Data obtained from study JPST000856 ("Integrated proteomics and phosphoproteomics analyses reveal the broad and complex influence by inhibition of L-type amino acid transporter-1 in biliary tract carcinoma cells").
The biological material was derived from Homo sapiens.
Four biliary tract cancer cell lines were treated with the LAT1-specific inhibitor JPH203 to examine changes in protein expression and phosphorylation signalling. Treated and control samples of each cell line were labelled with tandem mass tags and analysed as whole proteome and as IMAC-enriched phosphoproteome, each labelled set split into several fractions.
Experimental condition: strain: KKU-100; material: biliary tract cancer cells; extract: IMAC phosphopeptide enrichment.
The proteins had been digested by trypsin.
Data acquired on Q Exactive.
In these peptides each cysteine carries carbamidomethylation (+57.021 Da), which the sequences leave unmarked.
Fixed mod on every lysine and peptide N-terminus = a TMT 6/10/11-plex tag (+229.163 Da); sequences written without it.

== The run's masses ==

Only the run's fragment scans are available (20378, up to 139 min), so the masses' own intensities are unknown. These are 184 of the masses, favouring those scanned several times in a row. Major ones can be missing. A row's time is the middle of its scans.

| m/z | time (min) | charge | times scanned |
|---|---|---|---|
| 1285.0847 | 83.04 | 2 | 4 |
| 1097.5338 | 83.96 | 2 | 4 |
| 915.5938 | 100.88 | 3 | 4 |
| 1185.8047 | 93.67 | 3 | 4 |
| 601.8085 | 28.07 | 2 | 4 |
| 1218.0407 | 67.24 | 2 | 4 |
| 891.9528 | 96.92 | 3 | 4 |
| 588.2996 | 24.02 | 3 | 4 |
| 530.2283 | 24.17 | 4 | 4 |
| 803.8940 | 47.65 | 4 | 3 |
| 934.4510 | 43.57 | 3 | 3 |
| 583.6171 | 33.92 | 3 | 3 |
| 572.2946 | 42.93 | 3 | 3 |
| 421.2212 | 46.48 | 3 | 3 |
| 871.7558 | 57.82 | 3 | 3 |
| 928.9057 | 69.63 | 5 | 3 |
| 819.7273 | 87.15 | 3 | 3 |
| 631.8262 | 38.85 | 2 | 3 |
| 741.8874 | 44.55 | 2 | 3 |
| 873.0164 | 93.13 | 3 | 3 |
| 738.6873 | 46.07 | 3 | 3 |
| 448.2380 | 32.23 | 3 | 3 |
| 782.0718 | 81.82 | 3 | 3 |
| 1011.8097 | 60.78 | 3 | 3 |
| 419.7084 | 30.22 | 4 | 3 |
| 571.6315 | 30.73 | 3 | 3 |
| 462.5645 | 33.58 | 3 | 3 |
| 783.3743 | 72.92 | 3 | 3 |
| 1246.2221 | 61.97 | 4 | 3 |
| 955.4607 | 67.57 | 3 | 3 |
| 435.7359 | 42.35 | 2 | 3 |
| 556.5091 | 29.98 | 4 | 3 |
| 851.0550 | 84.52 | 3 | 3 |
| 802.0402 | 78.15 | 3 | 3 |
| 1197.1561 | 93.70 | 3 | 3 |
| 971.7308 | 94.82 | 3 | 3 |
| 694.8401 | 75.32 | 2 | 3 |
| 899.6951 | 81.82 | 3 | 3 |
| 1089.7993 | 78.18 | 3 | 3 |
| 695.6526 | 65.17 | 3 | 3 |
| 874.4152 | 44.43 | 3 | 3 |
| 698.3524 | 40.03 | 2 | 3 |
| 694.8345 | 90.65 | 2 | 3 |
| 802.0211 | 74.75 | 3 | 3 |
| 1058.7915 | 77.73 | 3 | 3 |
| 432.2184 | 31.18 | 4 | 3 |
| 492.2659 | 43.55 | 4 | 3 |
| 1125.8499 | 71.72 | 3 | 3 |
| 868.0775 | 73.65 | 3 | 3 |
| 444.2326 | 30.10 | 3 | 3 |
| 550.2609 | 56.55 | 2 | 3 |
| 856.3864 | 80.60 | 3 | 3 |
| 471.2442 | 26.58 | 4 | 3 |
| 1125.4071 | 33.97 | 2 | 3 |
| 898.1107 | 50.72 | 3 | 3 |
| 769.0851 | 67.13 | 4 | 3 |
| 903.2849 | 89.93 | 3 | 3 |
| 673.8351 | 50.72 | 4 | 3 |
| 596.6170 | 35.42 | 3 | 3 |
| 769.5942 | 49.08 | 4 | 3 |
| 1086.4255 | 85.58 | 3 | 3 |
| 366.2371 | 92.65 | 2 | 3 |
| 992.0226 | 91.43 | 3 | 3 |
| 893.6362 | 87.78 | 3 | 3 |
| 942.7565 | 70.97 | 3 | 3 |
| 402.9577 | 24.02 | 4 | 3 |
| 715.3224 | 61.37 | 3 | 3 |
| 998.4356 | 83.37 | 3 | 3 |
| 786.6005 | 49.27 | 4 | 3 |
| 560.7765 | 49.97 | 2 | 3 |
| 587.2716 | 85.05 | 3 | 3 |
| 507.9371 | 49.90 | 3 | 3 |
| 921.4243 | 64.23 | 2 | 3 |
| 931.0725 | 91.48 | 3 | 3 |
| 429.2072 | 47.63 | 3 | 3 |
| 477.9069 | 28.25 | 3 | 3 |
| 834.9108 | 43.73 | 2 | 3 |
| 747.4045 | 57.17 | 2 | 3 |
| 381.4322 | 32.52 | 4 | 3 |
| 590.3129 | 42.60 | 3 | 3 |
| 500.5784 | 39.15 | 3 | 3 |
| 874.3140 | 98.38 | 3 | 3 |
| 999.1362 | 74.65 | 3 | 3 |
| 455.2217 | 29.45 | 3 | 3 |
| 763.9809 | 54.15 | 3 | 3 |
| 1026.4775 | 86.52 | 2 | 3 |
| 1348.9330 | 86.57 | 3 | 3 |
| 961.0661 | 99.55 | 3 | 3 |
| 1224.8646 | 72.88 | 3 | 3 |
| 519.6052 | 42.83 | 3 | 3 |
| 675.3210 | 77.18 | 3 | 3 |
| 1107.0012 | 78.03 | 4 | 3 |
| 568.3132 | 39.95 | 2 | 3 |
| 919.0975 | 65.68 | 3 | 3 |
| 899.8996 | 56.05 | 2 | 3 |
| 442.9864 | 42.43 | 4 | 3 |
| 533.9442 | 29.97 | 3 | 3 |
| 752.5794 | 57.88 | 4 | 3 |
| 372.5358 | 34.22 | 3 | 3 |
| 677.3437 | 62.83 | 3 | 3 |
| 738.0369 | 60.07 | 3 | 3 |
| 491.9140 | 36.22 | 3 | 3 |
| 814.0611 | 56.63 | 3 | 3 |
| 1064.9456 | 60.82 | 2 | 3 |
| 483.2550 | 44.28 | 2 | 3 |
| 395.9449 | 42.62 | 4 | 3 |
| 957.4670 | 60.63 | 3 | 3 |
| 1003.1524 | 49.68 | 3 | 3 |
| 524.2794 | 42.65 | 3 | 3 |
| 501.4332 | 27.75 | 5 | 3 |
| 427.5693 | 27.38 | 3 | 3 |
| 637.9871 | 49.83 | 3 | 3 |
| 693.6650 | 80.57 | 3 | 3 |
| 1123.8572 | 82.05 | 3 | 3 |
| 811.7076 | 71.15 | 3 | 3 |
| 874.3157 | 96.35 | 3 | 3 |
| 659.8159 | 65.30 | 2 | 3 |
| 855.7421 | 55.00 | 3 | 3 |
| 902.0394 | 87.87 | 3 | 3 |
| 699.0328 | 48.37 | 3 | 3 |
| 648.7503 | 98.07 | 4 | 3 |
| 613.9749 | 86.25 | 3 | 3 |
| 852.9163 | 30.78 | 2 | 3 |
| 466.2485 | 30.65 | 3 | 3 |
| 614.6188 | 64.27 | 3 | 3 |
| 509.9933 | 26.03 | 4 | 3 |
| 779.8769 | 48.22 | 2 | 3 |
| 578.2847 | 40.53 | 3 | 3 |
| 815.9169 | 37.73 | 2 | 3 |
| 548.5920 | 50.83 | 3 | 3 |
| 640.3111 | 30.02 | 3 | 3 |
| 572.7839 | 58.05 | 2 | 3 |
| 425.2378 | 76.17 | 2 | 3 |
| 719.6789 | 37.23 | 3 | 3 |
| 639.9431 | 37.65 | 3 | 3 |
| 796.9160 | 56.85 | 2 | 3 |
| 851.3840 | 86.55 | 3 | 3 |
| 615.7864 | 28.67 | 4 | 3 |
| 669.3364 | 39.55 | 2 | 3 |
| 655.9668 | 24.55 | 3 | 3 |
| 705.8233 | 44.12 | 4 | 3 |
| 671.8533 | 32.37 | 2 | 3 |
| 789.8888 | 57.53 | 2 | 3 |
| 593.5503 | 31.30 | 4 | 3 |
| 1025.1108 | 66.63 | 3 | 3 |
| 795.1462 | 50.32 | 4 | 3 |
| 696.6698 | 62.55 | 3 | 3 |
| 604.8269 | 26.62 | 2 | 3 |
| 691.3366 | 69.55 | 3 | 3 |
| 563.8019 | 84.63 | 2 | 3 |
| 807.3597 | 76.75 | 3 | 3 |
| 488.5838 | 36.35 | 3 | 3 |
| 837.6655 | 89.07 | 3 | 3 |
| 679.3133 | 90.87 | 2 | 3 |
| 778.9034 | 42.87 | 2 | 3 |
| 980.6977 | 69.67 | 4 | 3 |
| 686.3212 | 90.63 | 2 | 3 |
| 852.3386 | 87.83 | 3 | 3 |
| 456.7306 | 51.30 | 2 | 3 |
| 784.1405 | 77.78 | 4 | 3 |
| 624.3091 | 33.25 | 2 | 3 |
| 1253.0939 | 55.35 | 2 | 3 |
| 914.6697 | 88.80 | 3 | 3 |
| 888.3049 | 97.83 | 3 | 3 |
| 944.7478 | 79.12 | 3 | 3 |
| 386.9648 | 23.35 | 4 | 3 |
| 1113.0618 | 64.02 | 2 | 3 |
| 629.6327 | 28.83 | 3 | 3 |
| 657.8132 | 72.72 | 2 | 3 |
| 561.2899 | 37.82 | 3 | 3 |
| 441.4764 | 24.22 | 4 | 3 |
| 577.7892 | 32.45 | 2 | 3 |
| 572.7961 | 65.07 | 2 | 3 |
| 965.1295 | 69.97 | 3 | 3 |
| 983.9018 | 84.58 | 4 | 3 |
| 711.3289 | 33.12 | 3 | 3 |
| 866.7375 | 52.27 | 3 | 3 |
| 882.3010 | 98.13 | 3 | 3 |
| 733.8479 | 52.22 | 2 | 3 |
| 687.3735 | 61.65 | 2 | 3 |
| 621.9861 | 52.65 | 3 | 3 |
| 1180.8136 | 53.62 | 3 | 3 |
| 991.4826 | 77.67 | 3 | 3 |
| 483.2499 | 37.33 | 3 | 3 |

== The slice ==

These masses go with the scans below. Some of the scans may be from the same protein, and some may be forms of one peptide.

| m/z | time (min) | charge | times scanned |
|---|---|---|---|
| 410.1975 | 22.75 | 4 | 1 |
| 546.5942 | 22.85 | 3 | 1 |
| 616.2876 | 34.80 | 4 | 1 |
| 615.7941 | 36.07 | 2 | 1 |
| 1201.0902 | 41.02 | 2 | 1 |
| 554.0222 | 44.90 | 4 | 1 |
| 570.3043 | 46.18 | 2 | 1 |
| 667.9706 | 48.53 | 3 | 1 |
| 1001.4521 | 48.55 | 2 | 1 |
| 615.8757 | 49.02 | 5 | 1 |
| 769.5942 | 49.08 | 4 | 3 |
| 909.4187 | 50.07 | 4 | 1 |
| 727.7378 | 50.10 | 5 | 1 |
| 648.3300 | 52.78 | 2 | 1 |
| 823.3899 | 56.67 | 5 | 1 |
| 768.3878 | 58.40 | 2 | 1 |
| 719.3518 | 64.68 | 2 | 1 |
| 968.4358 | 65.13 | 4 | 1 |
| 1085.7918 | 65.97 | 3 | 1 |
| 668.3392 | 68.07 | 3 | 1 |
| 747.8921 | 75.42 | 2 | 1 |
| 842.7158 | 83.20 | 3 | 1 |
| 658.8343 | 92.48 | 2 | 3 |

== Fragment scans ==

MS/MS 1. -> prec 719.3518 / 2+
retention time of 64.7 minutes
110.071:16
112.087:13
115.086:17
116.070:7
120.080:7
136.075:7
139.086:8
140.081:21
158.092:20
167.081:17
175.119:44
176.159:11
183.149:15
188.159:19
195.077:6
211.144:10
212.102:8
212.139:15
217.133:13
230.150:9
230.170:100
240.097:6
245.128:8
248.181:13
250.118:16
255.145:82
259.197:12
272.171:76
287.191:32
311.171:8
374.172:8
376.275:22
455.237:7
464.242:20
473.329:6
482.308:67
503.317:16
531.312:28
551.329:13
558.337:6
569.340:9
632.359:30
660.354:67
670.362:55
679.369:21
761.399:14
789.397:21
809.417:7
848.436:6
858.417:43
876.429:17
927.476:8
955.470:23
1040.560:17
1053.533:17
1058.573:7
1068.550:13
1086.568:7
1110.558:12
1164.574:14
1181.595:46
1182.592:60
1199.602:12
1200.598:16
Ranking: {"GPFEES(ph)PLPR": "almost certain"}
Protein: Protein ENTREP3 (ENTREP3, P81408)
Peak annotations: 112.087 (imm. R-NH3); 120.080 (imm. F); 158.092 (y1-NH3); 175.119 (y1); 183.149 (int. PL-CO); 211.144 (int. PL); 217.133 (int. PF-CO); 230.170 (tag ion); 245.128 (int. PF); 255.145 (y2-NH3); 259.197 (a1); 272.171 (y2); 287.191 (b1); 374.172 (int. PFE); 482.308 (y4); 503.317 (a3); 531.312 (b3); 551.329 (y5-H3PO4); 632.359 (a4); 660.354 (b4); 670.362 (prec-H3PO4^2); 761.399 (a5); 789.397 (b5); 809.417 (y7-H3PO4); 858.417 (b6-H3PO4); 955.470 (b7-H3PO4); 1053.533 (y9-H3PO4); 1068.550 (b8-H3PO4)

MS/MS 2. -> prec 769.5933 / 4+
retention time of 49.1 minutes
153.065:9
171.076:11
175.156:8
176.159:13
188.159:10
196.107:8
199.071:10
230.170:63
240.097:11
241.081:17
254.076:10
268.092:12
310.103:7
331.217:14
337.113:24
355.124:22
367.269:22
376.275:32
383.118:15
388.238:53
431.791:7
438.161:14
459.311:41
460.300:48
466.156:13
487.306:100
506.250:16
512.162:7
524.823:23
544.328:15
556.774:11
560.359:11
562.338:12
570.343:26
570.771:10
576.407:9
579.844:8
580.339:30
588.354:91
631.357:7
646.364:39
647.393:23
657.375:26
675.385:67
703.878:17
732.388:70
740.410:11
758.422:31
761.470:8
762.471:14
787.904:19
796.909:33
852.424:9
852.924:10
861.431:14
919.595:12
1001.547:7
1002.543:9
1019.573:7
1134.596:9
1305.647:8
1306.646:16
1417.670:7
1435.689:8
Ranking: {"TGVTSTS(ph)DS(ph)EEEGDDQEGEKK": "about even", "TGVTST(ph)S(ph)DSEEEGDDQEGEKK": "less likely", "TGVTST(ph)SDS(ph)EEEGDDQEGEKK": "less likely"}
The doubt is over which residue is modified.
Protein: PC4 and SFRS1-interacting protein (PSIP1, O75475)
Peak annotations under the best match: 230.170 (tag ion); 331.217 (b1); 367.269 (y2^2); 376.275 (y1); 388.238 (b2); 431.791 (y3^2); 459.311 (a3); 460.300 (y4^2); 487.306 (b3); 524.823 (y5^2); 544.328 (int. GEK); 560.359 (a4); 570.343 (b4-H2O); 579.844 (y6-H2O^2); 580.339 (y6-NH3^2); 588.354 (b4); 646.364 (y7^2); 647.393 (a5); 657.375 (b5-H2O); 675.385 (b5); 703.878 (y8^2); 732.388 (y9^2); 758.422 (b6-H2O); 787.904 (y10-H2O^2); 796.909 (y10^2); 852.424 (y11-H2O^2); 852.924 (y11-NH3^2); 861.431 (y11^2); 919.595 (y4)

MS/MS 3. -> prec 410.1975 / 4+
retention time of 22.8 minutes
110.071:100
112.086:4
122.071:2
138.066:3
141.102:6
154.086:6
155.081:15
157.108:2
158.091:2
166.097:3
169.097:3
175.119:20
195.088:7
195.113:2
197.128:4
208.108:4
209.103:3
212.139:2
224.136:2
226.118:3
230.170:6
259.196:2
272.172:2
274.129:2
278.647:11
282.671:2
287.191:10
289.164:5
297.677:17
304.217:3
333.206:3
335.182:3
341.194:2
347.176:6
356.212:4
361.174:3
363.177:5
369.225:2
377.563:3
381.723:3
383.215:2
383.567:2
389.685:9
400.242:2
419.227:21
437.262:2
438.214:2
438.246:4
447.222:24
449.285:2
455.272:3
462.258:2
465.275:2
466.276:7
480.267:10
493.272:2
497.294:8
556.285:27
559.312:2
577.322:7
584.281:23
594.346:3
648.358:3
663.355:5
Ranking: {"GCHHGPAPPS(ph)RR": "almost certain"}
Protein: Period circadian protein homolog 1 (PER1, O15534)
Peak annotations: 110.071 (imm. H); 112.086 (imm. R-NH3); 141.102 (int. PA-CO); 155.081 (int. GP); 157.108 (y1-H2O); 158.091 (y1-NH3); 169.097 (int. PA); 175.119 (y1); 195.088 (int. HG); 195.113 (int. PP); 226.118 (int. GPA); 230.170 (tag ion); 259.196 (a1); 287.191 (b1); 297.677 (y5-H3PO4^2); 361.174 (b4^2); 363.177 (int. HGPA); 381.723 (y7-H3PO4^2); 389.685 (b5^2); 400.242 (y3-H3PO4); 419.227 (a2); 438.214 (b6^2); 447.222 (b2); 497.294 (y4-H3PO4); 556.285 (a3); 584.281 (b3); 594.346 (y5-H3PO4)

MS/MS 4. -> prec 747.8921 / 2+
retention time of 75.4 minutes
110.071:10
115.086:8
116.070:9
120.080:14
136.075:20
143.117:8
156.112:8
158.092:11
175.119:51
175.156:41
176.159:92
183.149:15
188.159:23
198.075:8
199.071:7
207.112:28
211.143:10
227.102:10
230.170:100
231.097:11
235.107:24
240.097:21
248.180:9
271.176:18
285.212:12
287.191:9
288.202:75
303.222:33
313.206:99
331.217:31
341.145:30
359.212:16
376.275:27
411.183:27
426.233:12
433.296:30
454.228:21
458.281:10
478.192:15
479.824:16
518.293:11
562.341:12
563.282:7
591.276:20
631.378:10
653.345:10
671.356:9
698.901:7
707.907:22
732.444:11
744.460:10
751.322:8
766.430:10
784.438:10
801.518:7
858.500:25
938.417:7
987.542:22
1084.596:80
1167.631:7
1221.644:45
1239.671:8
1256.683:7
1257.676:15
Ranking: {"T(ph)PENLITEIR": "almost certain"}
Protein: HAUS augmin-like complex subunit 6 (HAUS6, Q7Z4H7)
Peak annotations: 158.092 (y1-NH3); 175.119 (y1); 230.170 (tag ion); 271.176 (y2-NH3); 288.202 (y2); 341.145 (int. PEN); 411.183 (b1); 454.228 (int. PENL); 518.293 (y4); 631.378 (y5); 653.345 (b4-H3PO4); 698.901 (prec-H3PO4^2); 744.460 (y6); 751.322 (b4); 766.430 (b5-H3PO4); 858.500 (y7); 987.542 (y8); 1084.596 (y9)

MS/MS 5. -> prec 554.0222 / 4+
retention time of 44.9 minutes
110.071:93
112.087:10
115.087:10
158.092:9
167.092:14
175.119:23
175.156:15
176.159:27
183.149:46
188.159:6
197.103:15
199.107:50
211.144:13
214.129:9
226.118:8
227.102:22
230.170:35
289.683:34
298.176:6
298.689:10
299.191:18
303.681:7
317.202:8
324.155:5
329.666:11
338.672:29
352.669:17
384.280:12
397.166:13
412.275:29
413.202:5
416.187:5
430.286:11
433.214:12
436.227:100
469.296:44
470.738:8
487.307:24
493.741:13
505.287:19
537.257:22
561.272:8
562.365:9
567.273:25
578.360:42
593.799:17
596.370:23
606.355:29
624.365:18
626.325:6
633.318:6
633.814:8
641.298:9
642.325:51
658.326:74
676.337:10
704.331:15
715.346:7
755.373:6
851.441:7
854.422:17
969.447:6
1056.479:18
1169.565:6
Ranking: {"S(ph)LGHPEPLSN(deam)GRPQGNSR": "highly likely"}
Protein: Presenilin-1 (PSEN1, P49768)
Peak annotations: 110.071 (imm. H); 112.087 (imm. R-NH3); 158.092 (y1-NH3); 175.119 (y1); 183.149 (int. PL-CO); 199.107 (int. PE-CO); 211.144 (int. PL); 214.129 (int. GR); 226.118 (int. PQ); 227.102 (int. PE); 230.170 (tag ion); 298.176 (int. PLS); 303.681 (b4-H3PO4^2); 324.155 (int. PEP); 329.666 (y6^2); 352.669 (b4^2); 397.166 (b1); 412.275 (b2-H3PO4); 413.202 (int. PLSN(deam)); 416.187 (y4-NH3); 433.214 (y4); 436.227 (y8^2); 469.296 (b3-H3PO4); 493.741 (y9^2); 537.257 (y10^2); 561.272 (y5); 567.273 (b3); 593.799 (y11^2); 606.355 (b4-H3PO4); 626.325 (int. PLSN(deam)GR); 633.318 (y12-H2O^2); 633.814 (y12-NH3^2); 641.298 (y6-NH3); 642.325 (y12^2); 658.326 (y6); 676.337 (a4); 704.331 (b4); 755.373 (y14^2); 854.422 (y8-NH3); 969.447 (y9-NH3); 1056.479 (y10-NH3); 1169.565 (y11-NH3)

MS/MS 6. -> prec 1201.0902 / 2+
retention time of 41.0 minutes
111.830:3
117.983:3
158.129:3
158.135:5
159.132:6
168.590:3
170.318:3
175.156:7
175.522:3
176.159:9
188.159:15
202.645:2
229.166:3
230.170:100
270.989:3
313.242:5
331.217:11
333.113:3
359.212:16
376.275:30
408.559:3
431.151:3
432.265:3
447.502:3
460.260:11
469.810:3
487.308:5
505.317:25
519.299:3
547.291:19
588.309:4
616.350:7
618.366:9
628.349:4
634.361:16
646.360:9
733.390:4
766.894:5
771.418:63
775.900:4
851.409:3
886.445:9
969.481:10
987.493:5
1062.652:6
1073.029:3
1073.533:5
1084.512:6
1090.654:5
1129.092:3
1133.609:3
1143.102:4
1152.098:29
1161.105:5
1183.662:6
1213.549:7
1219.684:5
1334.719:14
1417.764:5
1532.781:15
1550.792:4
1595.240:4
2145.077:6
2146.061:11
Ranking: {"ETSVSKEDT(ph)DHEEK": "almost certain"}
Protein: PC4 and SFRS1-interacting protein (PSIP1, O75475)
Peak annotations: 230.170 (tag ion); 331.217 (a1); 359.212 (b1); 376.275 (y1); 432.265 (a2); 460.260 (b2); 487.308 (y2-H2O); 505.317 (y2); 519.299 (a3); 547.291 (b3); 616.350 (y3-H2O); 618.366 (a4); 628.349 (b4-H2O); 634.361 (y3); 646.360 (b4); 733.390 (b5); 766.894 (b10-H3PO4^2); 771.418 (y4); 886.445 (y5); 969.481 (y6-H3PO4); 1062.652 (a6); 1084.512 (y7-H3PO4); 1090.654 (b6); 1152.098 (prec-H3PO4^2); 1213.549 (y8-H3PO4); 1219.684 (b7); 1334.719 (b8); 1417.764 (b9-H3PO4); 1532.781 (b10-H3PO4)

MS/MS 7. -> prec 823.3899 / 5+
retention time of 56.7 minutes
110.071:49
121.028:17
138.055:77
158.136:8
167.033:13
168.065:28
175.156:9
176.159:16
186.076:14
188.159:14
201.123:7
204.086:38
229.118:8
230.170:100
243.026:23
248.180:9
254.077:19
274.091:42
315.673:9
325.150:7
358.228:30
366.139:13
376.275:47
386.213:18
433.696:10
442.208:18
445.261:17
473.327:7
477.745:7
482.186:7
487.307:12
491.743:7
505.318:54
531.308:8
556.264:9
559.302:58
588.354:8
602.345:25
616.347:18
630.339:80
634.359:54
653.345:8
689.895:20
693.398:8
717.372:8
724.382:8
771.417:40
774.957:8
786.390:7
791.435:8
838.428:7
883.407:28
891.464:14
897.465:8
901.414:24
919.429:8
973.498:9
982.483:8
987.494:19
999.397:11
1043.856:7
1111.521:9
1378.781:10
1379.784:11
Ranking: {"QSNASS(ph)DVEVEEKETS(ph)VSKEDTDHEEK": "about even", "QSNASS(ph)DVEVEEKET(ph)SVSKEDTDHEEK": "less likely", "QSNASSDVEVEEKET(ph)S(ph)VSKEDTDHEEK": "less likely", "QSNASS(ph)DVEVEEKETSVS(ph)KEDTDHEEK": "less likely"}
The doubt is over which residue is modified.
Protein: PC4 and SFRS1-interacting protein (PSIP1, O75475)
Peak annotations under the best match: 110.071 (imm. H); 201.123 (int. VE-CO); 229.118 (int. VE); 230.170 (tag ion); 358.228 (b1); 376.275 (y1); 386.213 (y4^2); 445.261 (b2); 487.307 (y2-H2O); 505.318 (y2); 531.308 (a3); 559.302 (b3); 588.354 (int. KET); 602.345 (a4); 616.347 (y3-H2O); 630.339 (b4); 634.359 (y3); 717.372 (b5); 771.417 (y4); 786.390 (b6-H3PO4); 838.428 (y10^2); 901.414 (b7-H3PO4); 987.494 (y6); 999.397 (b7)

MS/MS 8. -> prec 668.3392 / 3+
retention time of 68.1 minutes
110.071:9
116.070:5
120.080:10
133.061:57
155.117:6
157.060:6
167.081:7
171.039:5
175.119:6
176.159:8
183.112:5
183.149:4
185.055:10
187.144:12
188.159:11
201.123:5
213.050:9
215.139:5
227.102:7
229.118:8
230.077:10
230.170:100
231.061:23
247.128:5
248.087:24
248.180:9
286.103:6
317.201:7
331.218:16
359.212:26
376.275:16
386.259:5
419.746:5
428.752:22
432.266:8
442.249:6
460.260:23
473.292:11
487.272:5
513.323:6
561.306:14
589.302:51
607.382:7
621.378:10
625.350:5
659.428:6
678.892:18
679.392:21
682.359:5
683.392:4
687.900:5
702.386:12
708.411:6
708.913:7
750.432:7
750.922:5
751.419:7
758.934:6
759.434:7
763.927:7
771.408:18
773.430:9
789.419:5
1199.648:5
Ranking: {"ETEISLKDST(ph)LDN": "about even", "ETEIS(ph)LKDSTLDN": "about even", "ETEISLKDS(ph)TLDN": "less likely"}
The doubt is over which residue is modified.
Protein: PC4 and SFRS1-interacting protein (PSIP1, O75475)
Peak annotations under the best match: 133.061 (y1); 183.112 (int. IS-H2O); 201.123 (int. IS); 229.118 (int. LD); 230.077 (y2-H2O); 230.170 (tag ion); 231.061 (y2-NH3); 248.087 (y2); 331.218 (a1); 359.212 (b1); 432.266 (a2); 442.249 (b2-H2O); 460.260 (b2); 473.292 (int. KD); 561.306 (a3); 589.302 (b3); 621.378 (b7-H2O^2); 678.892 (b8-H2O^2); 679.392 (b8-H2O^2 isotope); 687.900 (b8^2); 702.386 (b4); 771.408 (b5-H2O); 789.419 (b5)

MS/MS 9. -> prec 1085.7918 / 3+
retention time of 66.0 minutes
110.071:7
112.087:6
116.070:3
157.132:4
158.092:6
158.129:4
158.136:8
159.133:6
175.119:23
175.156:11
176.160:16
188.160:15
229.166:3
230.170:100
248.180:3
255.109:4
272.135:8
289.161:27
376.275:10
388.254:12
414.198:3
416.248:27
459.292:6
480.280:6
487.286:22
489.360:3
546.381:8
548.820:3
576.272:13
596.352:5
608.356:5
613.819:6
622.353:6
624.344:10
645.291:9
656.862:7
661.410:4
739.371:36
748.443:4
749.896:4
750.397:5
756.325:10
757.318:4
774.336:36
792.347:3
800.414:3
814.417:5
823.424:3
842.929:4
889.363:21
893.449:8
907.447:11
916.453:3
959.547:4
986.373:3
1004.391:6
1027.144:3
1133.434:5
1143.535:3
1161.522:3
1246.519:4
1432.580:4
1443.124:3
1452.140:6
Ranking: {"WAHDKFS(ph)GEEGEIEDDES(ph)GTENR": "almost certain"}
Protein: Thyroid hormone receptor-associated protein 3 (THRAP3, Q9Y2W1)
Peak annotations: 110.071 (imm. H); 112.087 (imm. R-NH3); 158.092 (y1-NH3); 175.119 (y1); 230.170 (tag ion); 272.135 (y2-NH3); 289.161 (y2); 388.254 (a1); 416.248 (b1); 459.292 (a2); 487.286 (b2); 548.820 (b5^2); 576.272 (y5); 596.352 (a3); 622.353 (b6^2); 624.344 (b3); 645.291 (y6-H3PO4); 656.862 (b7-H3PO4^2); 739.371 (b4); 749.896 (b9-H3PO4^2); 750.397 (b9-H3PO4^2 isotope); 774.336 (y7-H3PO4); 814.417 (b10-H3PO4^2); 842.929 (b11-H3PO4^2); 889.363 (y8-H3PO4); 907.447 (b12-H3PO4^2); 1004.391 (y9-H3PO4); 1133.434 (y10-H3PO4); 1143.535 (b16-H3PO4^2); 1246.519 (y11-H3PO4); 1432.580 (y13-H3PO4)

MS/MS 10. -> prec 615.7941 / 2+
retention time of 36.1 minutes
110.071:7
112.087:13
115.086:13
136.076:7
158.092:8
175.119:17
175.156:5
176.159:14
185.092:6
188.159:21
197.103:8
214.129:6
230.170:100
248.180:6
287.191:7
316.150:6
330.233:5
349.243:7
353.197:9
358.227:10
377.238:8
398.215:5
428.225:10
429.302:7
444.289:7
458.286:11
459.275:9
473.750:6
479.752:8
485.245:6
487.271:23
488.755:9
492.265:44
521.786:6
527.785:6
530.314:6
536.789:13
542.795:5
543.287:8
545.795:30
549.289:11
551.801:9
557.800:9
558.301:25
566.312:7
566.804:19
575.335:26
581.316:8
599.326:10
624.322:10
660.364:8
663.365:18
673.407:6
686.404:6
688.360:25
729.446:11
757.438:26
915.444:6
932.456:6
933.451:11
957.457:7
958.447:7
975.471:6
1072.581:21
Ranking: {"FDGRPSS(ph)R": "more likely than not", "FDGRPS(ph)SR": "less likely"}
The doubt is over which residue is modified.
Protein: Kin of IRRE-like protein 1 (KIRREL1, Q96J84)
Peak annotations under the best match: 112.087 (imm. R-NH3); 158.092 (y1-NH3); 175.119 (y1); 230.170 (tag ion); 349.243 (a1); 353.197 (b4^2); 377.238 (b1); 398.215 (int. GRPS); 428.225 (y4-H3PO4); 479.752 (b7-H3PO4^2); 492.265 (b2); 549.289 (b3); 566.804 (prec-H3PO4^2); 688.360 (b4-NH3)

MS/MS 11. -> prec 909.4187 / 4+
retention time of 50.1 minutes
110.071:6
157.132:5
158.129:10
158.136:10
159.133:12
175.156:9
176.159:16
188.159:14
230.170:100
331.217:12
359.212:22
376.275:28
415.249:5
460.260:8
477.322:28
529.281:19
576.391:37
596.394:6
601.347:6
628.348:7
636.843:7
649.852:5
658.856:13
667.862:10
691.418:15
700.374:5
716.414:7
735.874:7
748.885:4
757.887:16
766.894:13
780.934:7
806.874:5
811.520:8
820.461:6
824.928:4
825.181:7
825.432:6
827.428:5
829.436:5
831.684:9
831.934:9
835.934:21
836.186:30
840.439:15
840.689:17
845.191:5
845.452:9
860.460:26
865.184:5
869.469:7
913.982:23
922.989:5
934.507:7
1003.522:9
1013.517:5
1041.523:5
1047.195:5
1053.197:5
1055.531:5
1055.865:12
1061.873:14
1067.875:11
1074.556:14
Compared with scan 6, this peptide measures about 1233.48 Da heavier. Shared peaks include scan 6's b1, b2 and y1.
Ranking: {"ETS(ph)VSKEDT(ph)DHEEKAS(ph)NEDVTK": "more likely than not", "ETSVS(ph)KEDT(ph)DHEEKAS(ph)NEDVTK": "less likely"}
The doubt is over which residue is modified.
Protein: PC4 and SFRS1-interacting protein (PSIP1, O75475)
Peak annotations under the best match: 110.071 (imm. H); 230.170 (tag ion); 331.217 (a1); 359.212 (b1); 376.275 (y1); 460.260 (b2); 477.322 (y2); 529.281 (b3-H3PO4); 576.391 (y3); 601.347 (b7-H3PO4^2); 628.348 (b4-H3PO4); 658.856 (b8-H3PO4^2); 691.418 (y4); 716.414 (y9-H3PO4^2); 780.934 (y10-H3PO4^2); 806.874 (b10-H3PO4^2); 820.461 (y5); 845.452 (y11-H3PO4^2); 913.982 (y12-H3PO4^2); 934.507 (y6); 1003.522 (y7-H3PO4); 1074.556 (y8-H3PO4)

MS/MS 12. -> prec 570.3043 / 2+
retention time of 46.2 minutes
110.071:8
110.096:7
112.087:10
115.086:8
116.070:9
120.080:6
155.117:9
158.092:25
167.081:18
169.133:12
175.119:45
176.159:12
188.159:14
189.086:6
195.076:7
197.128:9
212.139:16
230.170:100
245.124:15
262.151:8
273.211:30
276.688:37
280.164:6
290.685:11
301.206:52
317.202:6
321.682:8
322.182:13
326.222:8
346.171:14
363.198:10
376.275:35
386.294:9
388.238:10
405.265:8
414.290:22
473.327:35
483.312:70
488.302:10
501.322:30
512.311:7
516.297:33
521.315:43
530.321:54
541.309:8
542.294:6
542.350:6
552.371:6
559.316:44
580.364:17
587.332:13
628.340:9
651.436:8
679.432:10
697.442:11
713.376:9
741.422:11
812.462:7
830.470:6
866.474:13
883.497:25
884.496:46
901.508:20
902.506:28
Ranking: {"ALS(ph)PVTSR": "almost certain"}
Protein: E1A-binding protein p400 (EP400, Q96L91)
Peak annotations: 112.087 (imm. R-NH3); 158.092 (y1-NH3); 175.119 (y1); 230.170 (tag ion); 245.124 (y2-NH3); 262.151 (y2); 273.211 (a1); 280.164 (y5^2); 301.206 (b1); 346.171 (y3-NH3); 363.198 (y3); 386.294 (a2); 414.290 (b2); 483.312 (b3-H3PO4); 521.315 (prec-H3PO4^2); 541.309 (y5-H2O); 542.294 (y5-NH3); 559.316 (y5); 580.364 (b4-H3PO4); 628.340 (y6-H3PO4); 679.432 (b5-H3PO4); 741.422 (y7-H3PO4)

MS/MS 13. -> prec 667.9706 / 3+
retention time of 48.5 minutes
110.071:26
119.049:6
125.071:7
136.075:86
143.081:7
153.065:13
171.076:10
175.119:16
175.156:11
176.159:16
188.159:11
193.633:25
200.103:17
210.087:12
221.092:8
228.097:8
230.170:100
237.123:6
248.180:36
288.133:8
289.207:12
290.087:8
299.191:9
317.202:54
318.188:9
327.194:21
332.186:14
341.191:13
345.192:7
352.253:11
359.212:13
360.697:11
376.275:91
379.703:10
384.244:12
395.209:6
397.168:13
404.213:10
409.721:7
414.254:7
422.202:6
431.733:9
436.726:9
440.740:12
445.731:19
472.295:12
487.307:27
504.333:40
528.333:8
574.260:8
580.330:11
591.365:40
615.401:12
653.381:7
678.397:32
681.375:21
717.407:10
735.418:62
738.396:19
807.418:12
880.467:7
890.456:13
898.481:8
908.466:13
Ranking: {"SPPS(ph)TGS(ph)TYGSSQK": "about even", "SPPS(ph)TGST(ph)YGSSQK": "less likely", "SPPST(ph)GS(ph)TYGSSQK": "less likely", "SPPST(ph)GST(ph)YGSSQK": "less likely"}
The doubt is over which residue is modified.
Protein: Thyroid hormone receptor-associated protein 3 (THRAP3, Q9Y2W1)
Peak annotations under the best match: 136.075 (imm. Y); 221.092 (int. YG); 230.170 (tag ion); 289.207 (a1); 317.202 (b1); 376.275 (y1); 414.254 (b2); 440.740 (y6-H2O^2); 487.307 (y2-NH3); 504.333 (y2); 580.330 (b4-H3PO4); 591.365 (y3); 678.397 (y4); 681.375 (b5-H3PO4); 717.407 (y5-H2O); 735.418 (y5); 738.396 (b6-H3PO4); 880.467 (y6-H2O); 898.481 (y6)

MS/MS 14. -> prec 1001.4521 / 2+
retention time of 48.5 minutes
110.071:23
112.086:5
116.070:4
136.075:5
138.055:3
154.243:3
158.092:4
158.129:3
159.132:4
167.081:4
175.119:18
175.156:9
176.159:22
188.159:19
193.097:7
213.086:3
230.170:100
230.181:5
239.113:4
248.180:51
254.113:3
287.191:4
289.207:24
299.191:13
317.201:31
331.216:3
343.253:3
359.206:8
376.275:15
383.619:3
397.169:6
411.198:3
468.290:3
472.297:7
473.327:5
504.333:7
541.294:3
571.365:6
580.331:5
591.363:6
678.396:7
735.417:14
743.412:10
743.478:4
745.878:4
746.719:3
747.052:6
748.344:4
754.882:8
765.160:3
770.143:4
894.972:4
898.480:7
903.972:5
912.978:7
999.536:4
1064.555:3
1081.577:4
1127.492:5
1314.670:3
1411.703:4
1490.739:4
Ranking: {"S(ph)PPSTGS(ph)TYGSSQK": "less likely", "S(ph)PPST(ph)GSTYGSSQK": "less likely", "SPPS(ph)TGS(ph)TYGSSQK": "less likely", "SPPS(ph)T(ph)GSTYGSSQK": "less likely"}
The doubt is over which residue is modified.
Protein: Thyroid hormone receptor-associated protein 3 (THRAP3, Q9Y2W1), if the peptide is right
Peak annotations under the best match: 136.075 (imm. Y); 230.170 (tag ion); 376.275 (y1); 397.169 (b1); 504.333 (y2); 580.331 (b4-H3PO4); 591.363 (y3); 678.396 (y4); 735.417 (y5); 898.480 (y6); 999.536 (y7)

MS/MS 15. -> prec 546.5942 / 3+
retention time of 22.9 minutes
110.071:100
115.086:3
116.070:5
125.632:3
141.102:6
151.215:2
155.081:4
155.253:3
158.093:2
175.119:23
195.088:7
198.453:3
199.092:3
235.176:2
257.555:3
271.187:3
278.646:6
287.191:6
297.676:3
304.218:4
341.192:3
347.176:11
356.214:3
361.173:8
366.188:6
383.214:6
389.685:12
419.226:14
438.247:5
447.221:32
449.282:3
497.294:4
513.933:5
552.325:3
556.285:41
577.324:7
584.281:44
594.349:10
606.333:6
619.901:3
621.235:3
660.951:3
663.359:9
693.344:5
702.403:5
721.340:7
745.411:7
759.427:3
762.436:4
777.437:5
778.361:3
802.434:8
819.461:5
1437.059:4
Same neutral mass as scan 3, in a different charge state and at about the same time. Recurring here: scan 3's b1, b2, b3, b4^2, b5^2 and y1.
Ranking: {"GCHHGPAPPS(ph)RR": "almost certain"}
Protein: Period circadian protein homolog 1 (PER1, O15534)
Peak annotations: 110.071 (imm. H); 155.081 (int. GP); 158.093 (y1-NH3); 175.119 (y1); 195.088 (int. HG); 287.191 (b1); 297.676 (y5-H3PO4^2); 361.173 (b4^2); 389.685 (b5^2); 419.226 (a2); 447.221 (b2); 497.294 (y4-H3PO4); 513.933 (prec-H3PO4^3); 556.285 (a3); 584.281 (b3); 594.349 (y5-H3PO4); 693.344 (a4); 721.340 (b4); 762.436 (y7-H3PO4); 778.361 (b5); 819.461 (y8-H3PO4)

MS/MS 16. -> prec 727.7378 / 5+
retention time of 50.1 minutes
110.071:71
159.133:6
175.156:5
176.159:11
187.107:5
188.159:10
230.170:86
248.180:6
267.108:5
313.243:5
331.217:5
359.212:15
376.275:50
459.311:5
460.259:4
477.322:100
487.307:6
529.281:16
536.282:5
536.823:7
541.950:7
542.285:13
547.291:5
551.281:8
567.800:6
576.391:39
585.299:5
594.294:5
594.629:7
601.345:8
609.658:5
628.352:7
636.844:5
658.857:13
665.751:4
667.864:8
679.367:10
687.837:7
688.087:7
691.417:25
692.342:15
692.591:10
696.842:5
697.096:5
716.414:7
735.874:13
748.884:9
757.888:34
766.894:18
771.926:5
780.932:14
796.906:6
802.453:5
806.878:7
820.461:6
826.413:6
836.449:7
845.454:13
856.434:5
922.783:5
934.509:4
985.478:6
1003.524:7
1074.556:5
Relative to scan 6, this peptide measures about 1233.49 Da heavier. Recurring here: that scan's b1, b2, b3 and y1.
Ranking: {"ETSVS(ph)KEDT(ph)DHEEKAS(ph)NEDVTK": "more likely than not", "ETS(ph)VSKEDT(ph)DHEEKAS(ph)NEDVTK": "less likely"}
The doubt is over which residue is modified.
Protein: PC4 and SFRS1-interacting protein (PSIP1, O75475)
Peak annotations under the best match: 110.071 (imm. H); 187.107 (int. SV); 230.170 (tag ion); 267.108 (int. HE); 331.217 (a1); 359.212 (b1); 376.275 (y1); 459.311 (y2-H2O); 460.259 (b2); 477.322 (y2); 487.307 (int. KE); 529.281 (b3-H2O); 536.823 (b6-H3PO4^2); 547.291 (b3); 576.391 (y3); 601.345 (b7-H3PO4^2); 628.352 (b4-H2O); 658.857 (b8-H3PO4^2); 691.417 (y4); 716.414 (y9-H3PO4^2); 780.932 (y10-H3PO4^2); 802.453 (y5-H2O); 806.878 (b10-H3PO4^2); 820.461 (y5); 845.454 (y11-H3PO4^2); 934.509 (y6); 1003.524 (y7-H3PO4); 1074.556 (y8-H3PO4)

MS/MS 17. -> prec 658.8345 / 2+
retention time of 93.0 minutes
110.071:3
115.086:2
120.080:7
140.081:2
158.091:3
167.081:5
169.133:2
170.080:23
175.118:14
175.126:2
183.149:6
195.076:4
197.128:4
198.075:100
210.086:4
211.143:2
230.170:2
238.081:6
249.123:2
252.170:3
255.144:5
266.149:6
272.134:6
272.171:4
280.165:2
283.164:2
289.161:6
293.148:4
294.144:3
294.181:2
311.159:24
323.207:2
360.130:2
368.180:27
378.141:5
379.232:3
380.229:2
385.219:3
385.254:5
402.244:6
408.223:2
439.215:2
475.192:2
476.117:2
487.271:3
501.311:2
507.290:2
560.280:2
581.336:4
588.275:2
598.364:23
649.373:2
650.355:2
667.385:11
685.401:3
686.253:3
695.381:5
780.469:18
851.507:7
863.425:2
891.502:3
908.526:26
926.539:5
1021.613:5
Ranking: no reliable match

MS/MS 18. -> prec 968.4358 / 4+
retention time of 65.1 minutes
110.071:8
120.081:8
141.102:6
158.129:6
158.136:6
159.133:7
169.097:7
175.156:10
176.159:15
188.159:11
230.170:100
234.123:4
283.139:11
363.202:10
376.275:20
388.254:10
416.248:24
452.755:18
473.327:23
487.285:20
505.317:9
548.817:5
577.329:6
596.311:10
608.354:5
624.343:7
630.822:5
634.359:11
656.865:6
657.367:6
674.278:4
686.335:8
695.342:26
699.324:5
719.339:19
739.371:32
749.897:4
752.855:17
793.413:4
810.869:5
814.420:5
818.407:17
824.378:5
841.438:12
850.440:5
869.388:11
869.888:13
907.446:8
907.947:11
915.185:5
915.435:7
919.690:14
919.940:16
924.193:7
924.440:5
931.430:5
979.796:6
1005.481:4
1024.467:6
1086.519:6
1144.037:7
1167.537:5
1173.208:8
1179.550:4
Compared with scan 9, the neutral mass is about 615.36 Da heavier. Recurring here: that scan's b1, b2, b3, b4 and b5^2.
Ranking: {"WAHDKFS(ph)GEEGEIEDDES(ph)GTENREEK": "more likely than not", "WAHDKFS(ph)GEEGEIEDDESGT(ph)ENREEK": "less likely"}
The doubt is over which residue is modified.
Protein: Thyroid hormone receptor-associated protein 3 (THRAP3, Q9Y2W1)
Peak annotations under the best match: 110.071 (imm. H); 120.081 (imm. F); 230.170 (tag ion); 376.275 (y1); 388.254 (a1); 416.248 (b1); 452.755 (y5^2); 487.285 (b2); 505.317 (y2); 548.817 (b5^2); 596.311 (y8^2); 624.343 (b3); 630.822 (y9-H3PO4^2); 634.359 (y3); 656.865 (b7-H3PO4^2); 657.367 (b7-H3PO4^2 isotope); 695.342 (y10-H3PO4^2); 739.371 (b4); 749.897 (b9-H3PO4^2); 752.855 (y11-H3PO4^2); 814.420 (b10-H3PO4^2); 907.446 (b12-H3PO4^2); 907.947 (b12-H3PO4^2 isotope); 931.430 (y14-H3PO4^2); 1024.467 (y16-H3PO4^2)

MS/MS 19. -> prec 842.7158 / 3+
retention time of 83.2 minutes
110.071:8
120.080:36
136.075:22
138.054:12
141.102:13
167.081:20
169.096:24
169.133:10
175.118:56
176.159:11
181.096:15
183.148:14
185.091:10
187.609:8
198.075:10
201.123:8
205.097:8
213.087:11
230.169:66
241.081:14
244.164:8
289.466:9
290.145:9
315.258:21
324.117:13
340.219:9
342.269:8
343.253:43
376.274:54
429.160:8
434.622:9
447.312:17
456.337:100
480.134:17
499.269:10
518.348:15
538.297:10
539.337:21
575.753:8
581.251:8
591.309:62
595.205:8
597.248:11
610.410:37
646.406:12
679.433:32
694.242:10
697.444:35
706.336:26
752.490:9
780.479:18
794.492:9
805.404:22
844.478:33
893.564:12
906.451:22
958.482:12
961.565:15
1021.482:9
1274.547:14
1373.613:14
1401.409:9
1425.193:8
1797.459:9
Ranking: {"ILPGSM(ox)IVS(ph)S(ph)DDTVDSTIDR": "almost certain"}
Protein: Lariat debranching enzyme (DBR1, Q9UK59)
Peak annotations: 175.118 (y1); 201.123 (int. TV); 230.169 (tag ion); 290.145 (y2); 315.258 (a1); 343.253 (b1); 456.337 (b2); 591.309 (y5); 610.410 (b4); 679.433 (b5-H2O); 697.444 (b5); 706.336 (y6); 780.479 (b6-CH4SO); 805.404 (y7); 844.478 (b6); 893.564 (b7-CH4SO); 906.451 (y8); 1021.482 (y9)

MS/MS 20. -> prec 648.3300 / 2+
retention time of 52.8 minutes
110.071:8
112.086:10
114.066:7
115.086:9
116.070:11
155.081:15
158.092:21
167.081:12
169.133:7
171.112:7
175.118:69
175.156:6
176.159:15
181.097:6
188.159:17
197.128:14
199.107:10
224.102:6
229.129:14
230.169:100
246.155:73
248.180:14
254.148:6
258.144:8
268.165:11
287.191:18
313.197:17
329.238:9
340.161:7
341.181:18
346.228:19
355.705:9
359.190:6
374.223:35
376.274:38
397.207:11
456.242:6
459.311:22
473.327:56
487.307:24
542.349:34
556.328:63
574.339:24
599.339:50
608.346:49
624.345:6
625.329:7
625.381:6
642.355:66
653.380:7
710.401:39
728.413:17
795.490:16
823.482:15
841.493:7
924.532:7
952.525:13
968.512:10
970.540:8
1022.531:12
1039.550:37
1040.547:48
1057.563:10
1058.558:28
Ranking: no reliable match

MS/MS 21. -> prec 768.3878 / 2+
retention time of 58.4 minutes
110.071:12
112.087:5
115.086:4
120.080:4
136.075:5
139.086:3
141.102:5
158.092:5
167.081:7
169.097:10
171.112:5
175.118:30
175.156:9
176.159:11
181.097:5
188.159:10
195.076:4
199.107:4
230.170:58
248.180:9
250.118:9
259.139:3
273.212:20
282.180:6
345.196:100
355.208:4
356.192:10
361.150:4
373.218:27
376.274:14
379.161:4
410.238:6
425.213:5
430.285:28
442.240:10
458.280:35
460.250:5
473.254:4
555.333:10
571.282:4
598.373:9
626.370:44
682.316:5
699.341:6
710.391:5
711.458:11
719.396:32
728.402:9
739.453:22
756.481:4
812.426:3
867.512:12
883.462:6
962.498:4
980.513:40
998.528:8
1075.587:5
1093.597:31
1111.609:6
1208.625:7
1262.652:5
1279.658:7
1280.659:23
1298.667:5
Ranking: {"DLPAIQES(ph)PTR": "almost certain"}
Protein: Regulator of G-protein signaling 3 (RGS3, P49796)
Peak annotations: 112.087 (imm. R-NH3); 141.102 (int. PA-CO); 158.092 (y1-NH3); 169.097 (int. PA); 171.112 (int. PT-CO); 175.118 (y1); 181.097 (int. PT-H2O); 199.107 (int. PT); 230.170 (tag ion); 259.139 (y2-NH3); 282.180 (int. LPA); 345.196 (b1); 355.208 (y3-H2O); 356.192 (y3-NH3); 373.218 (y3); 410.238 (int. PAIQ); 430.285 (a2); 442.240 (y4-H3PO4); 458.280 (b2); 555.333 (b3); 571.282 (y5-H3PO4); 598.373 (a4); 626.370 (b4); 699.341 (y6-H3PO4); 711.458 (a5); 719.396 (prec-H3PO4^2); 739.453 (b5); 812.426 (y7-H3PO4); 867.512 (b6); 883.462 (y8-H3PO4); 980.513 (y9-H3PO4); 1093.597 (y10-H3PO4)

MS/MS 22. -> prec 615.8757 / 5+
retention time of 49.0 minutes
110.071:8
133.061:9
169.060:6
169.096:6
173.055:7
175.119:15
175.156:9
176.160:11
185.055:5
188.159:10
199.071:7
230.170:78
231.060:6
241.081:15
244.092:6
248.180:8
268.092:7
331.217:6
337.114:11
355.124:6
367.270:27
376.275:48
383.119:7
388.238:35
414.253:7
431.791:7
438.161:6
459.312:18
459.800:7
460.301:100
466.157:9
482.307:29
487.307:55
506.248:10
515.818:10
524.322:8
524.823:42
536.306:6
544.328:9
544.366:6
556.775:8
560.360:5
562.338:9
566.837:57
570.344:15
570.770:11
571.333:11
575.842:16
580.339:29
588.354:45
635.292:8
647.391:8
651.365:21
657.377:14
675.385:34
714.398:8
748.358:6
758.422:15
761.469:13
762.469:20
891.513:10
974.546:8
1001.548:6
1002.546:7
Ranking: {"TGVTSTS(ph)DS(ph)EEEGDDQEGEKK": "about even", "TGVTST(ph)SDS(ph)EEEGDDQEGEKK": "less likely", "TGVTST(ph)S(ph)DSEEEGDDQEGEKK": "less likely"}
The doubt is over which residue is modified.
Protein: PC4 and SFRS1-interacting protein (PSIP1, O75475)
Peak annotations under the best match: 173.055 (int. GD); 230.170 (tag ion); 231.060 (int. DD); 244.092 (int. DQ); 331.217 (b1); 367.270 (y2^2); 376.275 (y1); 388.238 (b2); 431.791 (y3^2); 459.312 (a3); 460.301 (y4^2); 487.307 (b3); 515.818 (y5-H2O^2); 524.823 (y5^2); 544.328 (int. GEK); 560.360 (a4); 570.344 (b4-H2O); 580.339 (y6-NH3^2); 588.354 (b4); 647.391 (a5); 657.377 (b5-H2O); 675.385 (b5); 758.422 (b6-H2O)

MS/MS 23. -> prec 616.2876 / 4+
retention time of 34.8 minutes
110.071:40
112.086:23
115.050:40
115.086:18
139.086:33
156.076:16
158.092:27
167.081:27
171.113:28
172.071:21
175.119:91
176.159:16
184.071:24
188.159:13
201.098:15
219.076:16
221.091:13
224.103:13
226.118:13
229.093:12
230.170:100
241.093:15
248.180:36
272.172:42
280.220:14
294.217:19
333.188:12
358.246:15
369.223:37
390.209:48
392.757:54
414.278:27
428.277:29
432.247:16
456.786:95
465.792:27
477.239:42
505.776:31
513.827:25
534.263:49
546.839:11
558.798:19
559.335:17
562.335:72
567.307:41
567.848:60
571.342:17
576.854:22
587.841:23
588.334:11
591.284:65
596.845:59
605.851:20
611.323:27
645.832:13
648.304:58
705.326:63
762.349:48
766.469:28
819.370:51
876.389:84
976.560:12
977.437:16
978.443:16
Ranking: {"KQS(ph)AGPNS(ph)PTGGGGGGGSGGTR": "highly likely"}
Protein: Zinc finger SWIM domain-containing protein 8 (ZSWIM8, A7E2V4)
Peak annotations: 112.086 (imm. R-NH3); 115.050 (int. GG); 158.092 (y1-NH3); 172.071 (int. GGG); 175.119 (y1); 226.118 (int. AGP); 229.093 (int. GGGG); 230.170 (tag ion); 294.217 (b1^2); 333.188 (y3); 358.246 (b2^2); 390.209 (y4); 392.757 (b3-H3PO4^2); 428.277 (b4-H3PO4^2); 456.786 (b5-H3PO4^2); 477.239 (y5); 505.776 (b5^2); 534.263 (y6); 562.335 (b7-H3PO4^2); 591.284 (y7); 611.323 (b7^2); 645.832 (b8-H3PO4^2); 648.304 (y8); 705.326 (y9); 762.349 (y10); 819.370 (y11); 876.389 (y12); 977.437 (y13); 978.443 (y13 isotope)

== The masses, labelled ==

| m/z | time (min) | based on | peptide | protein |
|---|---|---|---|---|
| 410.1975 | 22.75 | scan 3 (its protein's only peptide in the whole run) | GCHHGPAPPS(ph)RR | PER1 (rests on one peptide) |
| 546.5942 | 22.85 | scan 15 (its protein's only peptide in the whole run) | GCHHGPAPPS(ph)RR | PER1 (rests on one peptide) |
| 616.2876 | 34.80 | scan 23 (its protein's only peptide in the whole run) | KQS(ph)AGPNS(ph)PTGGGGGGGSGGTR | ZSWIM8 (rests on one peptide) |
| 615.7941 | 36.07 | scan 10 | FDGRPSS(ph)R (site uncertain) | KIRREL1 |
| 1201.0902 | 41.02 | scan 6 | ETSVSKEDT(ph)DHEEK | PSIP1 |
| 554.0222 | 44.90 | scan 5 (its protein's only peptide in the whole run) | S(ph)LGHPEPLSN(deam)GRPQGNSR | PSEN1 (rests on one peptide) |
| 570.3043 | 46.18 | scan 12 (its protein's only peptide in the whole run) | ALS(ph)PVTSR | EP400 (rests on one peptide) |
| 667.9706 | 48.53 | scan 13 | SPPS(ph)TGS(ph)TYGSSQK (site uncertain) | THRAP3 |
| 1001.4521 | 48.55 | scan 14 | S(ph)PPSTGS(ph)TYGSSQK (only a guess) | THRAP3, if the peptide is right |
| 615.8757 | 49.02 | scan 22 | TGVTSTS(ph)DS(ph)EEEGDDQEGEKK (site uncertain) | PSIP1 |
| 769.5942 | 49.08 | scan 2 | TGVTSTS(ph)DS(ph)EEEGDDQEGEKK (site uncertain) | PSIP1 |
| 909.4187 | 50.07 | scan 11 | ETS(ph)VSKEDT(ph)DHEEKAS(ph)NEDVTK (site uncertain) | PSIP1 |
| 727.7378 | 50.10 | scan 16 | ETSVS(ph)KEDT(ph)DHEEKAS(ph)NEDVTK (site uncertain) | PSIP1 |
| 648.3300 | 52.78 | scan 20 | unassigned | - |
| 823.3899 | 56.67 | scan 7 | QSNASS(ph)DVEVEEKETS(ph)VSKEDTDHEEK (site uncertain) | PSIP1 |
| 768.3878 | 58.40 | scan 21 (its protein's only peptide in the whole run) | DLPAIQES(ph)PTR | RGS3 (rests on one peptide) |
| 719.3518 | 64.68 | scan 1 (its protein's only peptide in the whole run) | GPFEES(ph)PLPR | ENTREP3 (rests on one peptide) |
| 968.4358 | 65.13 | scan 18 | WAHDKFS(ph)GEEGEIEDDES(ph)GTENREEK (site uncertain) | THRAP3 |
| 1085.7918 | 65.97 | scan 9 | WAHDKFS(ph)GEEGEIEDDES(ph)GTENR | THRAP3 |
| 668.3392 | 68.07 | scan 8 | ETEISLKDST(ph)LDN (site uncertain) | PSIP1 |
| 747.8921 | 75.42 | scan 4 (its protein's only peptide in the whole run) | T(ph)PENLITEIR | HAUS6 (rests on one peptide) |
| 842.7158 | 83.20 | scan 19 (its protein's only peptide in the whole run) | ILPGSM(ox)IVS(ph)S(ph)DDTVDSTIDR | DBR1 (rests on one peptide) |
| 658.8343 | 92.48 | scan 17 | unassigned | - |

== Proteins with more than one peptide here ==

- Scans 2, 6, 7, 8, 11, 16 and 22: 5 peptides of PC4 and SFRS1-interacting protein (PSIP1, O75475). These scans cover residues 101-135, 267-287 and 518-530 of its 530 residues.
- Scans 9, 13 and 18: 3 peptides of Thyroid hormone receptor-associated protein 3 (THRAP3, Q9Y2W1). These scans cover residues 320-333 and 922-947 of its 955 residues. Scan 14 may belong here too.